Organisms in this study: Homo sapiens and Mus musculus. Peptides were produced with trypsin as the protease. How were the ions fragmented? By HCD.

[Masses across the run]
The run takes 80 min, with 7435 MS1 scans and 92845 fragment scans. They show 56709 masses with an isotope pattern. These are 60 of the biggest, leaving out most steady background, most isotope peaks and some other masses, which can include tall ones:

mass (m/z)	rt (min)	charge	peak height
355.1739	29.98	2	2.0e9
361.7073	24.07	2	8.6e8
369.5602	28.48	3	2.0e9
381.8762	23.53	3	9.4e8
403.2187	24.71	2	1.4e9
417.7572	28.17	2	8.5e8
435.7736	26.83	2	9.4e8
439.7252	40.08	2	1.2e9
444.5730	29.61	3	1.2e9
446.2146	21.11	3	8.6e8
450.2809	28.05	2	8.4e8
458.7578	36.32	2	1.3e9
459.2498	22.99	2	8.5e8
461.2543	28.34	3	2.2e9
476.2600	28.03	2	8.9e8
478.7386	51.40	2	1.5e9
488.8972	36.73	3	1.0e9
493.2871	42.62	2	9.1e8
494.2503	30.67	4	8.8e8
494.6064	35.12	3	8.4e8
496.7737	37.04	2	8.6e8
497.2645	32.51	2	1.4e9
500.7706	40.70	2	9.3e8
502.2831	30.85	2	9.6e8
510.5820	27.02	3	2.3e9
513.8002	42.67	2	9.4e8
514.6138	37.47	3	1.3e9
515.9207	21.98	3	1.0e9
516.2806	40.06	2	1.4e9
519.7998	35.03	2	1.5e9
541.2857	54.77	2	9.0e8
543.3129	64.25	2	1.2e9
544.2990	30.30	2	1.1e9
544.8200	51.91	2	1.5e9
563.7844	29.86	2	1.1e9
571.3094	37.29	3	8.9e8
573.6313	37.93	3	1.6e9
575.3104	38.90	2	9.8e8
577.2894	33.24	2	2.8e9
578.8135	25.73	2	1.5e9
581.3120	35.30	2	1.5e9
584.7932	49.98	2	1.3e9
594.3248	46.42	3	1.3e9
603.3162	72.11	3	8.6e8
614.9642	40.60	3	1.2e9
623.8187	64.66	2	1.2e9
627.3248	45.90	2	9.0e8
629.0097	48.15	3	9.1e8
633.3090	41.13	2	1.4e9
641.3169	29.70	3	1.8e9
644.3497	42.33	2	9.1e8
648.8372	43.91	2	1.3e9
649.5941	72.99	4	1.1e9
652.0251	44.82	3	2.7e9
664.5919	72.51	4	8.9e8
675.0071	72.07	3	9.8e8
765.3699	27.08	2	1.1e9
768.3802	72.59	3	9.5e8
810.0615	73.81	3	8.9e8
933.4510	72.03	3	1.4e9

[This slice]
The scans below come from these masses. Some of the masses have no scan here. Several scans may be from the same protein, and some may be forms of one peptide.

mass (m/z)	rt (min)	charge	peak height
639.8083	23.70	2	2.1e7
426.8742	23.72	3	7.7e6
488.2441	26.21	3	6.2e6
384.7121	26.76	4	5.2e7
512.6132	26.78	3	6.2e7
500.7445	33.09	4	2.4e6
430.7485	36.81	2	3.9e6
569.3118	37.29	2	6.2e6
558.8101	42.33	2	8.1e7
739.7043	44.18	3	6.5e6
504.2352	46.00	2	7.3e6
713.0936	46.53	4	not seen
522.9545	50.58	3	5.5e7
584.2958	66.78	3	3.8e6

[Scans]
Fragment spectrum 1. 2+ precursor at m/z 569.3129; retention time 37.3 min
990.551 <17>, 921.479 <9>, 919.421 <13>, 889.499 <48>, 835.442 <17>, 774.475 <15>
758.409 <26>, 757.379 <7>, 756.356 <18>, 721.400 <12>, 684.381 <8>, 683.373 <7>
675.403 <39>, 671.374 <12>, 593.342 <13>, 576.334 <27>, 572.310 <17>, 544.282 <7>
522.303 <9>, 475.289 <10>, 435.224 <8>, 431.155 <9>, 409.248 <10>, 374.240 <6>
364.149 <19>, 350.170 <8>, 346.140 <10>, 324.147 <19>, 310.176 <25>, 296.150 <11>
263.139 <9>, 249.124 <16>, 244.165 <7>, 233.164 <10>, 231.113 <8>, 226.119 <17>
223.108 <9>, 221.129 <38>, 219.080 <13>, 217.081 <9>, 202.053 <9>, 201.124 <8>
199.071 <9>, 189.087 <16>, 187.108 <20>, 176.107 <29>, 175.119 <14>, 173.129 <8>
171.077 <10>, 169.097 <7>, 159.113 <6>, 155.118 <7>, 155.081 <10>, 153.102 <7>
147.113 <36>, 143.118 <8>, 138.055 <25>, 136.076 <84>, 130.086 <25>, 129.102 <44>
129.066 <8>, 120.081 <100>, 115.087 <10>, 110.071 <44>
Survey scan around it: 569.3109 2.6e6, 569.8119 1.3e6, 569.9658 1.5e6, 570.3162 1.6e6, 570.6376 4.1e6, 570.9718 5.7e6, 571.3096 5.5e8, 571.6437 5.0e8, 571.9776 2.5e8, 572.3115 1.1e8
Ranked matches:
1) FTDVVTTNLK (secure)
From: Vesicle-associated membrane protein-associated protein A (Vapa, Q9WV55) (or a close relative)
Identified fragments: 120.081 [imm F] | 129.102 [y1-H2O] | 130.086 [y1-NH3] | 147.113 [y1] | 221.129 [a2] | 231.113 [b2-H2O] | 249.124 [b2] | 346.140 [b3-H2O] | 364.149 [b3] | 374.240 [y3] | 475.289 [y4] | 544.282 [b5-H2O] | 576.334 [y5] | 675.403 [y6] | 774.475 [y7] | 889.499 [y8] | 990.551 [y9]

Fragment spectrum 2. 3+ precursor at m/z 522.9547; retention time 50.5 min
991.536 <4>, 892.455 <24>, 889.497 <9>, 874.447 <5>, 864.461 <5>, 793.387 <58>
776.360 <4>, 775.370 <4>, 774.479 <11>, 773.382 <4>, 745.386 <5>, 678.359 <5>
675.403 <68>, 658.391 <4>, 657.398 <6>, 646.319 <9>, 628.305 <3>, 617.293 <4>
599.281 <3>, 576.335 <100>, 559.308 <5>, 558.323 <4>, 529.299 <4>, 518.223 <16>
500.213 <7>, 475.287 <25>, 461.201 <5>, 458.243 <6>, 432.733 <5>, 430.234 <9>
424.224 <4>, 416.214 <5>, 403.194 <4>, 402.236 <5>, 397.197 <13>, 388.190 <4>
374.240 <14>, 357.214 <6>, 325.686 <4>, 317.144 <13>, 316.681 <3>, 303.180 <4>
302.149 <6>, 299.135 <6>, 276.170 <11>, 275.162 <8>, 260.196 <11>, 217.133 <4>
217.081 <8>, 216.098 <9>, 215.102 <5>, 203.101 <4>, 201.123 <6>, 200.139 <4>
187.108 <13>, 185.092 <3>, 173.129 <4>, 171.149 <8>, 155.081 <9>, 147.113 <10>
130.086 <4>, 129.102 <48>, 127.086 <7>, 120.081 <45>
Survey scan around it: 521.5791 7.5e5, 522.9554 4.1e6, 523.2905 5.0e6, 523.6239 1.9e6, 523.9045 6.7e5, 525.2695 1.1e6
Compared with scan 1, this peptide measures about 429.23 Da heavier. The peaks in common include that scan's y1, y3, y4, y5, y6 and y8. Moved by the same mass: scan 1's b2 to 678.359 (b6 here), b3 to 793.387 (b7 here).
Ranked matches:
1) FKGPFTDVVTTNLK (secure)
From: Vesicle-associated membrane protein-associated protein A (Vapa, Q9WV55)
Identified fragments: 120.081 [imm F] | 127.086 [internal GP-CO] | 129.102 [y1-H2O] | 130.086 [y1-NH3] | 147.113 [y1] | 155.081 [internal GP] | 173.129 [internal VT-CO] | 185.092 [internal TT-H2O] | 187.108 [internal DV-CO] | 201.123 [internal VT] | 203.101 [internal TT] | 215.102 [internal DV] | 216.098 [internal TN] | 217.081 [internal TD] | 260.196 [y2] | 276.170 [b2] | 299.135 [internal TTN-H2O] | 302.149 [internal GPF] | 317.144 [internal TTN] | 357.214 [y3-NH3] | 374.240 [y3] | 388.190 [b7-H2O++] | 397.197 [b7++] | 416.214 [internal VTTN] | 461.201 [internal PFTD] | 475.287 [y4] | 558.323 [y5-H2O] | 559.308 [b5-H2O] | 576.335 [y5] | 657.398 [y6-H2O] | 675.403 [y6] | 678.359 [b6] | 775.370 [b7-H2O] | 776.360 [b7-NH3] | 793.387 [b7] | 864.461 [a8] | 874.447 [b8-H2O] | 889.497 [y8] | 892.455 [b8]

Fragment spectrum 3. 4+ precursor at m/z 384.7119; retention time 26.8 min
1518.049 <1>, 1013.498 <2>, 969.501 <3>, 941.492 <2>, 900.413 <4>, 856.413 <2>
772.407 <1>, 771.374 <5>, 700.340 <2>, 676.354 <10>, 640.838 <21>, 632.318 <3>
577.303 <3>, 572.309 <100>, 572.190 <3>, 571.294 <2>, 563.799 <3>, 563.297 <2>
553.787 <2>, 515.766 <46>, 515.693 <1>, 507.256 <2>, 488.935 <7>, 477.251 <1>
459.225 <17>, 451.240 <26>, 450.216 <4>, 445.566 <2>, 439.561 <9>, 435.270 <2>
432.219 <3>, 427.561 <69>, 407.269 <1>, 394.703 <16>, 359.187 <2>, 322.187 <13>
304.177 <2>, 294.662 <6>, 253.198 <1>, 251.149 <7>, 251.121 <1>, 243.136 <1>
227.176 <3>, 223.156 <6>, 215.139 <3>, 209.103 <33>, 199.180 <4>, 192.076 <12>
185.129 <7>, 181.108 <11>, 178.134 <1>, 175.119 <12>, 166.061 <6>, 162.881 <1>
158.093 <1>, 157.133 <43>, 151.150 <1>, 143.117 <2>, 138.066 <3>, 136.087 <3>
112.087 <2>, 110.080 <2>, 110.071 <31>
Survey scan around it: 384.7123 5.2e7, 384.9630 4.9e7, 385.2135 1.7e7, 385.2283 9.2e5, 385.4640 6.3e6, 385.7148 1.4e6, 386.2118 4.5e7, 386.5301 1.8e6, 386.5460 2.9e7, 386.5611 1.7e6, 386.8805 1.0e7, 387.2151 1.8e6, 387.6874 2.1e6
Ranked matches:
1) ALAHLLEAERQER (secure)
From: ProSAAS (Pcsk1n, Q9QXV0)
Identified fragments: 110.071 [imm H] | 112.087 [imm R-NH3] | 157.133 [a2] | 158.093 [y1-NH3] | 175.119 [y1] | 181.108 [internal AH-CO] | 185.129 [b2] | 199.180 [internal LL-CO] | 209.103 [internal AH] | 215.139 [internal LE-CO] | 223.156 [internal HL-CO] | 227.176 [internal LL] | 243.136 [internal LE] | 251.149 [internal HL] | 294.662 [y4++] | 322.187 [internal LAH] | 359.187 [y5++] | 394.703 [y6++] | 427.561 [y10+++] | 432.219 [y3] | 435.270 [internal LAHL] | 450.216 [y7-H2O++] | 451.240 [y11+++] | 459.225 [y7++] | 488.935 [y12+++] | 507.256 [y8-NH3++] | 515.766 [y8++] | 563.799 [y9-NH3++] | 571.294 [y4-NH3] | 572.309 [y9++] | 640.838 [y10++] | 676.354 [y11++] | 700.340 [y5-NH3] | 771.374 [y6-NH3] | 900.413 [y7-NH3] | 1013.498 [y8-NH3]

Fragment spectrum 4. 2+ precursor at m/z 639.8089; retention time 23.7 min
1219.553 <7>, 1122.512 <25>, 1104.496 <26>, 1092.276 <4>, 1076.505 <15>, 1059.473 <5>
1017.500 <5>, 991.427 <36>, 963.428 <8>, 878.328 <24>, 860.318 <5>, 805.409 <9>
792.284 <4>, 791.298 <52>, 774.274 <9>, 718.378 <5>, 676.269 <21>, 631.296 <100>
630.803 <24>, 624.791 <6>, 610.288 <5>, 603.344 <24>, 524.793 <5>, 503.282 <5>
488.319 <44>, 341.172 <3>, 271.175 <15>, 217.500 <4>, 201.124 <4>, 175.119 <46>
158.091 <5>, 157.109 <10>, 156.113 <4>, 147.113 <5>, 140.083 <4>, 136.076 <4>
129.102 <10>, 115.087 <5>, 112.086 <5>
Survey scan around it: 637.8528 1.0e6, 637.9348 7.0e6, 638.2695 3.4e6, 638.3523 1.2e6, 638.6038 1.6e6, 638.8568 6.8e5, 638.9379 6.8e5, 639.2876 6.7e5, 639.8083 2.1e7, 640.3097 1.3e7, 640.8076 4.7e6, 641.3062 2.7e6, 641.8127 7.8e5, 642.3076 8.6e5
Ranked matches:
1) RMGESDDSILR (secure)
From: Small ribosomal subunit protein eS21 (Rps21, Q9CQR2)
Identified fragments: 112.086 [imm R-NH3] | 157.109 [y1-H2O] | 158.091 [y1-NH3] | 175.119 [y1] | 201.124 [internal SI] | 271.175 [y2-NH3] | 488.319 [y4] | 603.344 [y5] | 630.803 [precursor-H2O++] | 631.296 [precursor-NH3++] | 676.269 [b6] | 718.378 [y6] | 774.274 [b7-NH3] | 791.298 [b7] | 805.409 [y7] | 860.318 [b8-H2O] | 878.328 [b8] | 991.427 [b9] | 1076.505 [a10] | 1104.496 [b10] | 1122.512 [y10]

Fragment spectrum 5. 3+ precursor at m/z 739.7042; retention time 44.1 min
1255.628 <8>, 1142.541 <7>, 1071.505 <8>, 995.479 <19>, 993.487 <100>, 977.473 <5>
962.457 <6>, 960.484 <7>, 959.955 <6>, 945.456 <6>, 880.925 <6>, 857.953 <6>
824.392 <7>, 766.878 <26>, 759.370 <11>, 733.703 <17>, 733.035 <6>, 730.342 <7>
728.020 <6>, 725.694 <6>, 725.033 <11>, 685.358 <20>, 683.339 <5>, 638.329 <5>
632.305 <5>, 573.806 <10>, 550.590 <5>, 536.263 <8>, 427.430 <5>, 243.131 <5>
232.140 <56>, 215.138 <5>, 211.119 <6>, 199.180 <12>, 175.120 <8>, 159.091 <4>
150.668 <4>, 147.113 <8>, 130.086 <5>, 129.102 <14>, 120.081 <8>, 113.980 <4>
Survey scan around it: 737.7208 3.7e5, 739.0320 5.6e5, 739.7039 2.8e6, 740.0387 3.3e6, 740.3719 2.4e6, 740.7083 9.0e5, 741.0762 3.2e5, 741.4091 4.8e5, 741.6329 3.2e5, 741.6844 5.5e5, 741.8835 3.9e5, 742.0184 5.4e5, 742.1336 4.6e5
Ranked matches:
1) ARAASLDGAEEALWTTRADGR (secure)
From: Long-chain-fatty-acid--CoA ligase ACSBG1 (Acsbg1, Q99PU5)
Identified fragments: 159.091 [imm W] | 175.120 [y1] | 211.119 [b2-NH3] | 232.140 [y2] | 536.263 [b11++] | 573.806 [y10++] | 638.329 [y11++] | 685.358 [b7] | 733.703 [precursor-H2O+++] | 759.370 [y7-NH3] | 766.878 [y14++] | 824.392 [y15++] | 880.925 [y16++] | 945.456 [y8-NH3] | 959.955 [y18++] | 993.487 [b19++] | 995.479 [y19++] | 1071.505 [b11] | 1142.541 [b12] | 1255.628 [b13]

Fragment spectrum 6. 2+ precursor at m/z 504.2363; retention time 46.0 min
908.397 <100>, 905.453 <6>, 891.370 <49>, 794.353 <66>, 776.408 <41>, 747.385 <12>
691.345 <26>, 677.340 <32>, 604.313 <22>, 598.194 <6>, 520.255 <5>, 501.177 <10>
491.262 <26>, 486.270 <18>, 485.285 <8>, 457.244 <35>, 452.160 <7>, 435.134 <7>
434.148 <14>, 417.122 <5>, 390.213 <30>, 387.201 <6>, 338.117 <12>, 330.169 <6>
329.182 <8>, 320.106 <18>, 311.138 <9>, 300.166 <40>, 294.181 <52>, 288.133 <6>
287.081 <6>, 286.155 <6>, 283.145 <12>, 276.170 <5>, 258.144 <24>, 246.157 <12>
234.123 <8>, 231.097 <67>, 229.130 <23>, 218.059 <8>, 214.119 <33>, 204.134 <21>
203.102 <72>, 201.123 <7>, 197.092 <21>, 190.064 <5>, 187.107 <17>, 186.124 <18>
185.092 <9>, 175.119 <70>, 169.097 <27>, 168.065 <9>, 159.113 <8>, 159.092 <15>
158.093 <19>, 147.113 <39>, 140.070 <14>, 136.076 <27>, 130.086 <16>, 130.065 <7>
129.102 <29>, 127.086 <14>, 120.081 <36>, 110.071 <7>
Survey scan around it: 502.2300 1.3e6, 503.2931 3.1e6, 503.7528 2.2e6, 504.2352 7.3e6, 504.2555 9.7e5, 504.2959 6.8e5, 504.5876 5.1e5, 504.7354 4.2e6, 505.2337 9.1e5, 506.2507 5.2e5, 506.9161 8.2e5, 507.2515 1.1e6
Ranked matches:
1) VNCSFYFK (secure)
From: Splicing factor U2AF 35 kDa subunit (U2af1, Q9D883) (or a close relative)
Identified fragments: 120.081 [imm F] | 129.102 [y1-H2O] | 130.086 [y1-NH3] | 136.076 [imm Y] | 147.113 [y1] | 186.124 [a2] | 197.092 [b2-NH3] | 214.119 [b2] | 276.170 [y2-H2O] | 294.181 [y2] | 320.106 [internal CSF-H2O] | 338.117 [internal CSF] | 452.160 [internal NCSF] | 457.244 [y3] | 501.177 [internal CSFY] | 604.313 [y4] | 691.345 [y5] | 794.353 [y6] | 891.370 [y7-NH3] | 908.397 [y7]

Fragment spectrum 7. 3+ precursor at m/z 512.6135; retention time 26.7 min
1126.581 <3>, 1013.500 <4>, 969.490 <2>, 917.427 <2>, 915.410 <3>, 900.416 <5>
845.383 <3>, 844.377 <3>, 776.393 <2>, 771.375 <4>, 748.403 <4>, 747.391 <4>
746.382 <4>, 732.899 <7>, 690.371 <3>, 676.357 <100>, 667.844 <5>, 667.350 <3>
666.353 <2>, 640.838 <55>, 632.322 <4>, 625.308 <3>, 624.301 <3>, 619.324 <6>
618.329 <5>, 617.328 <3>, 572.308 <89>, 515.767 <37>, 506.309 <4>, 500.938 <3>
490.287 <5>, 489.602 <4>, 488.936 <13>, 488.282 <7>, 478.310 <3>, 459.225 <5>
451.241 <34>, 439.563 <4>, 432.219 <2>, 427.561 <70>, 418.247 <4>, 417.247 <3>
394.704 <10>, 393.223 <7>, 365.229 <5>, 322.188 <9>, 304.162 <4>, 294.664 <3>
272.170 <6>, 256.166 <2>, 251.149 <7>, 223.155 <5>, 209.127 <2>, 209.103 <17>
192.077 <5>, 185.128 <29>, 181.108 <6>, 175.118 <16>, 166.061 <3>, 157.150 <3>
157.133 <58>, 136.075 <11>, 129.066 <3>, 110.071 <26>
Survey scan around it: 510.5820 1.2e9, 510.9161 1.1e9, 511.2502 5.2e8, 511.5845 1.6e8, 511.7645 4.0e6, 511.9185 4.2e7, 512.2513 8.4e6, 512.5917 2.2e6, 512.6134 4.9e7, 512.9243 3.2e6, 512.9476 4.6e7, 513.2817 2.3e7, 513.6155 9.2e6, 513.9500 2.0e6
The same neutral mass as scan 3, in a different charge state and at about the same time. Recurring here: scan 3's y7++, y8++, y9++, y10++, y10+++, y11++, y11+++ and y12+++.
Ranked matches:
1) ALAHLLEAERQER (secure)
From: ProSAAS (Pcsk1n, Q9QXV0)
Identified fragments: 110.071 [imm H] | 157.133 [a2] | 175.118 [y1] | 181.108 [internal AH-CO] | 185.128 [b2] | 209.103 [internal AH] | 223.155 [internal HL-CO] | 251.149 [internal HL] | 256.166 [b3] | 294.664 [y4++] | 304.162 [y2] | 322.188 [internal LAH] | 365.229 [a4] | 393.223 [b4] | 394.704 [y6++] | 427.561 [y10+++] | 432.219 [y3] | 451.241 [y11+++] | 459.225 [y7++] | 478.310 [a5] | 488.936 [y12+++] | 506.309 [b5] | 515.767 [y8++] | 572.308 [y9++] | 632.322 [y10-NH3++] | 640.838 [y10++] | 667.350 [y11-H2O++] | 667.844 [y11-NH3++] | 676.357 [y11++] | 732.899 [y12++] | 771.375 [y6-NH3] | 900.416 [y7-NH3] | 1013.500 [y8-NH3] | 1126.581 [y9-NH3]

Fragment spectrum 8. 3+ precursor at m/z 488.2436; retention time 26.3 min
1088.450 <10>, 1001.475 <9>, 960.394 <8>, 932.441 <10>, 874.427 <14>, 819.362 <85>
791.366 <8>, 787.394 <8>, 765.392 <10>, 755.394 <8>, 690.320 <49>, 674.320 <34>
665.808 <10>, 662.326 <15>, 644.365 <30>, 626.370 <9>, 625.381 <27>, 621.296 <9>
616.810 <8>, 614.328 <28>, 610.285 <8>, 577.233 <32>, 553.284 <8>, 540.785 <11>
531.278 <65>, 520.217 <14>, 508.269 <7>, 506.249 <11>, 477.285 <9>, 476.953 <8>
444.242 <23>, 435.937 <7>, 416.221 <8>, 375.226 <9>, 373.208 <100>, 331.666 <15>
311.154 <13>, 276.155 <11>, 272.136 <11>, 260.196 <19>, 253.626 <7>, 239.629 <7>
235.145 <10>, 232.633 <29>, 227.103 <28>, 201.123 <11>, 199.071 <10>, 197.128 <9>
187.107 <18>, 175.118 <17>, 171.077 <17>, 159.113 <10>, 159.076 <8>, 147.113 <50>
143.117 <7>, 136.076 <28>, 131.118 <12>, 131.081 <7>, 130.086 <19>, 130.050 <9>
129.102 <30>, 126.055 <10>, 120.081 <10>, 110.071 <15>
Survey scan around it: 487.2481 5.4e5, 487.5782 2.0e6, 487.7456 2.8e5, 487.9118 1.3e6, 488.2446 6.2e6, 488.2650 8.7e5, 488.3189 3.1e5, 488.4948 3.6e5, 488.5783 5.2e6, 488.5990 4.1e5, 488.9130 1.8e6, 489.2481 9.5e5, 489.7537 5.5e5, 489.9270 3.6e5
Ranked matches:
1) ESPS(-18.01)HGLELSAPEK (outside chance)
2) ES(-18.01)PSHGLELSAPEK (outside chance)
3) E(-18.01)SPSHGLELSAPEK (outside chance)
4) ESPSHGLE(-18.01)LSAPEK (outside chance)
From: Long-chain-fatty-acid--CoA ligase ACSBG1 (Acsbg1, Q99PU5)
Identified fragments for the leading candidate: 110.071 [imm H] | 129.102 [y1-H2O] | 130.086 [y1-NH3] | 131.081 [internal SA-CO] | 147.113 [y1] | 159.076 [internal SA] | 187.107 [y3++] | 199.071 [b2-H2O] | 201.123 [internal LS] | 227.103 [internal PE] | 276.155 [y2] | 373.208 [y3] | 416.221 [y12+++] | 444.242 [y4] | 520.217 [b5] | 531.278 [y5] | 540.785 [y10++] | 577.233 [b6] | 644.365 [y6] | 662.326 [a7] | 690.320 [b7] | 755.394 [y7-H2O] | 791.366 [a8] | 819.362 [b8] | 932.441 [b9] | 1001.475 [b10-H2O]

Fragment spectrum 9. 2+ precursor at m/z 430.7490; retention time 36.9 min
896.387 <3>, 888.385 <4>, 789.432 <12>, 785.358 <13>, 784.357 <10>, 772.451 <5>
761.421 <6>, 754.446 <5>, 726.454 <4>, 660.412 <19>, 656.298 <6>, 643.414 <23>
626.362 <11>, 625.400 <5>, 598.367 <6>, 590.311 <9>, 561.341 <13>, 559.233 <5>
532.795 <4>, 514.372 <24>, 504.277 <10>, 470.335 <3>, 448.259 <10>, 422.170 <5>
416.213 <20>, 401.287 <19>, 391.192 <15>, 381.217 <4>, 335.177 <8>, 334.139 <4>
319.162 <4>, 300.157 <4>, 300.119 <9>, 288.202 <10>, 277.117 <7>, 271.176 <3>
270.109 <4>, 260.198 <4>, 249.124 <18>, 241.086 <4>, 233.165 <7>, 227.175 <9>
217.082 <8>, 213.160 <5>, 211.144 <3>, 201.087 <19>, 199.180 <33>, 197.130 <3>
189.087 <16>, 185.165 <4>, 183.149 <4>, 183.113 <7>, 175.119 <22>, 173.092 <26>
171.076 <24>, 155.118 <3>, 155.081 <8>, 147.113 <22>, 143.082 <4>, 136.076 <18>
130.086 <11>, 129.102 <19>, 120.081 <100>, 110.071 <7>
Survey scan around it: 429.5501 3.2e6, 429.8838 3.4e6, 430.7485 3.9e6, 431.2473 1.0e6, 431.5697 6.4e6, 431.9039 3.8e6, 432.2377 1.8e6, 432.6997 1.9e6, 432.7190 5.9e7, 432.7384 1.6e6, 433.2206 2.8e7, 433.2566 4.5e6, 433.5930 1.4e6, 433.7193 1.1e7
Ranked matches:
1) AEVLLGMK (secure)
From: Thrombospondin type-1 domain-containing protein 7A (Thsd7a, Q69ZU6)
Identified fragments: 129.102 [y1-H2O] | 130.086 [y1-NH3] | 147.113 [y1] | 173.092 [a2] | 201.087 [b2] | 300.157 [b3] | 335.177 [y3] | 448.259 [y4] | 561.341 [y5] | 660.412 [y6]

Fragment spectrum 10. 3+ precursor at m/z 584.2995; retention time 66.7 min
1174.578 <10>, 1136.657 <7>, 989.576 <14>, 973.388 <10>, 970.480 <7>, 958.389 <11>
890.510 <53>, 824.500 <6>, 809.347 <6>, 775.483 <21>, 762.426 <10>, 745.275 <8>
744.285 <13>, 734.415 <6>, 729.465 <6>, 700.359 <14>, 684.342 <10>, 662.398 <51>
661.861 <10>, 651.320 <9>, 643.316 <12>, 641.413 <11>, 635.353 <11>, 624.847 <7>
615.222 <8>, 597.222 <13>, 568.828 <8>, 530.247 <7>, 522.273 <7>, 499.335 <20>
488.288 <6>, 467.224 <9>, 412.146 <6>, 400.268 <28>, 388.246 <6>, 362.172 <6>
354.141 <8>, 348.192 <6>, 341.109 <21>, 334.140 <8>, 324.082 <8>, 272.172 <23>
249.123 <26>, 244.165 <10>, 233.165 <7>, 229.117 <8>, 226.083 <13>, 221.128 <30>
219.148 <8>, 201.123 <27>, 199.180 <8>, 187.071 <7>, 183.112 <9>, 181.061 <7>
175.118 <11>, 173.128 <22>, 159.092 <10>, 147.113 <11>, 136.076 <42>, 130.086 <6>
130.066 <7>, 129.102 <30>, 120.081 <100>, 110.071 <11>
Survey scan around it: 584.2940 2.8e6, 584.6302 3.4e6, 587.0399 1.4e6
Ranked matches:
1) QNDAGEFVDLYVPRK (probable)
From: Small ribosomal subunit protein eS21 (Rps21, Q9CQR2)
Identified fragments: 120.081 [imm F] | 129.102 [y1-H2O] | 130.086 [y1-NH3] | 136.076 [imm Y] | 147.113 [y1] | 187.071 [internal DA] | 201.123 [internal DL-CO] | 226.083 [b2-NH3] | 229.117 [internal DL] | 334.140 [internal GEF] | 341.109 [b3-NH3] | 362.172 [internal FVD] | 388.246 [y6++] | 400.268 [y3] | 412.146 [b4-NH3] | 499.335 [y4] | 568.828 [y9++] | 597.222 [b6-H2O] | 661.861 [y11++] | 662.398 [y5] | 744.285 [b7-H2O] | 745.275 [b7-NH3] | 775.483 [y6] | 890.510 [y7] | 958.389 [b9-H2O] | 989.576 [y8] | 1136.657 [y9]

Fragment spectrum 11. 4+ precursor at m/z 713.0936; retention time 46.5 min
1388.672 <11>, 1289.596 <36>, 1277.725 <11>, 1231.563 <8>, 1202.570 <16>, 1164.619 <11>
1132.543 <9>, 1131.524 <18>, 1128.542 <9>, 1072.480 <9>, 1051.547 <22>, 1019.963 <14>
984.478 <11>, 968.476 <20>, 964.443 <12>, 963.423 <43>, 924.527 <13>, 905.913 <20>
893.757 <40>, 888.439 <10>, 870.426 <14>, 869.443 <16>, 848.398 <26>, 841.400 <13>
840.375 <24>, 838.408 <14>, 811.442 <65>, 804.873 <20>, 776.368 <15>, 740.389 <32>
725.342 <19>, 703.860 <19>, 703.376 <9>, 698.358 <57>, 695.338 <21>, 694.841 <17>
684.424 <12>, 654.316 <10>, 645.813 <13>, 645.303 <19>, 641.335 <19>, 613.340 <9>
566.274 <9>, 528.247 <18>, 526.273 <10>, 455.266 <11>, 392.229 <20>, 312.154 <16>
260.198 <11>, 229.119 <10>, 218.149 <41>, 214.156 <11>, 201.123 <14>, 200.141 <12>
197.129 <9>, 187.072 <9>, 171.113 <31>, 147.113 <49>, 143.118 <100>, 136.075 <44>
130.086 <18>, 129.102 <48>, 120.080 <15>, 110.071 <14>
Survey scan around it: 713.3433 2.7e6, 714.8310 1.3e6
Ranked matches:
1) GIAGRQDILDDSGYVSAYKN(+0.98)AGTYDAK (secure)
From: Tubulin polymerization-promoting protein family member 3 (Tppp3, Q9CRB6)
Identified fragments: 129.102 [y1-H2O] | 130.086 [y1-NH3] | 136.075 [imm Y] | 143.118 [a2] | 147.113 [y1] | 171.113 [b2] | 187.072 [internal N(+0.98)A] | 200.141 [y2-H2O] | 201.123 [y2-NH3] | 214.156 [a3] | 218.149 [y2] | 229.119 [internal DI] | 455.266 [b5] | 566.274 [y10++] | 645.303 [y12++] | 654.316 [y6] | 694.841 [y13++] | 695.338 [y13++ isotope] | 698.358 [b7] | 725.342 [y7] | 776.368 [y14++] | 804.873 [y15++] | 811.442 [b8] | 840.375 [y8] | 848.398 [y16++] | 893.757 [y25+++] | 905.913 [y17++] | 924.527 [b9] | 963.423 [y18++] | 968.476 [y9] | 1019.963 [y19++] | 1131.524 [y10] | 1202.570 [y11] | 1289.596 [y12] | 1388.672 [y13]

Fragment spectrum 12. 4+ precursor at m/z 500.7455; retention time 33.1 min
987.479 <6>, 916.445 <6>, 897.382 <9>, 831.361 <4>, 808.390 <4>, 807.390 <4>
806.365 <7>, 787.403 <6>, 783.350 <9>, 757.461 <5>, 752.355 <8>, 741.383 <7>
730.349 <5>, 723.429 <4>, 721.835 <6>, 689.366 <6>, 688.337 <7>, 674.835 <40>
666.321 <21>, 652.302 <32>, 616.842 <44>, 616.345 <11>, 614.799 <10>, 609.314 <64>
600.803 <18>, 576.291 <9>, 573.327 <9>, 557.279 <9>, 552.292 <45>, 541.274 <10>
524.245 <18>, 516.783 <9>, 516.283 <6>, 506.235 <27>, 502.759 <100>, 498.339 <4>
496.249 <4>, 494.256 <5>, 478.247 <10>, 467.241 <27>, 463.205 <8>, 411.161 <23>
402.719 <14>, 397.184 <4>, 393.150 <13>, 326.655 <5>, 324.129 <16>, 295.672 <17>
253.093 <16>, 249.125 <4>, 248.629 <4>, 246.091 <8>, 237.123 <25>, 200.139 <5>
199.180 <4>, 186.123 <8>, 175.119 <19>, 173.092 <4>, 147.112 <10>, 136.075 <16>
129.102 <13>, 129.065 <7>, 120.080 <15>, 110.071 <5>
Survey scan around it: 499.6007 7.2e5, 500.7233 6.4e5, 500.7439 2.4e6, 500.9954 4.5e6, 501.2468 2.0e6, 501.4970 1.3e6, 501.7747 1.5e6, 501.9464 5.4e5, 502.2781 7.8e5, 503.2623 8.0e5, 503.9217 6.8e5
Ranked matches:
1) DHASIQMNVAEVDRTTGR (secure)
From: Small ribosomal subunit protein eS21 (Rps21, Q9CQR2)
Identified fragments: 110.071 [imm H] | 175.119 [y1] | 246.091 [internal MN] | 253.093 [b2] | 295.672 [y5++] | 324.129 [b3] | 326.655 [b6++] | 393.150 [b4-H2O] | 402.719 [y7++] | 411.161 [b4] | 467.241 [y8++] | 496.249 [a5] | 502.759 [y9++] | 506.235 [b5-H2O] | 524.245 [b5] | 552.292 [y10++] | 600.803 [y11-NH3++] | 609.314 [y11++] | 652.302 [b6] | 666.321 [y12-NH3++] | 674.835 [y12++] | 688.337 [y6-NH3] | 730.349 [y13-NH3++] | 783.350 [b7] | 787.403 [y7-NH3] | 897.382 [b8] | 916.445 [y8-NH3] | 987.479 [y9-NH3]

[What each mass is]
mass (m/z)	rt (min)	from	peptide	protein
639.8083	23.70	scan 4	RMGESDDSILR	Rps21
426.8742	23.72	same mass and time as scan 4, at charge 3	RMGESDDSILR	Rps21
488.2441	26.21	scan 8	ESPS(-18.01)HGLELSAPEK (site uncertain)	Acsbg1
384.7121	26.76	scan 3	ALAHLLEAERQER	Pcsk1n
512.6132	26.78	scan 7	ALAHLLEAERQER	Pcsk1n
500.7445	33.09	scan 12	DHASIQMNVAEVDRTTGR	Rps21
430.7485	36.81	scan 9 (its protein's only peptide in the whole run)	AEVLLGMK	Thsd7a (rests on one peptide)
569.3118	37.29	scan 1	FTDVVTTNLK	Vapa (or a close relative)
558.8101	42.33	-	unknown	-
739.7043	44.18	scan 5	ARAASLDGAEEALWTTRADGR	Acsbg1
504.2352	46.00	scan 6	VNCSFYFK	U2af1 (or a close relative)
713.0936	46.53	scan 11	GIAGRQDILDDSGYVSAYKN(+0.98)AGTYDAK	Tppp3
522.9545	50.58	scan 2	FKGPFTDVVTTNLK	Vapa
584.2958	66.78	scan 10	QNDAGEFVDLYVPRK	Rps21

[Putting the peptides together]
- Scans 1 and 2: 2 peptides of Vesicle-associated membrane protein-associated protein A (Vapa, Q9WV55). These scans cover residues 25-38 of its 249 residues. 1 of the peptides could also come from a close relative.
- Scans 4, 10 and 12: 3 peptides of Small ribosomal subunit protein eS21 (Rps21, Q9CQR2). These scans cover residues 2-16, 28-45 and 61-71 of its 83 residues.
- Scans 5 and 8: 2 peptides of Long-chain-fatty-acid--CoA ligase ACSBG1 (Acsbg1, Q99PU5). These scans cover residues 52-86 of its 721 residues.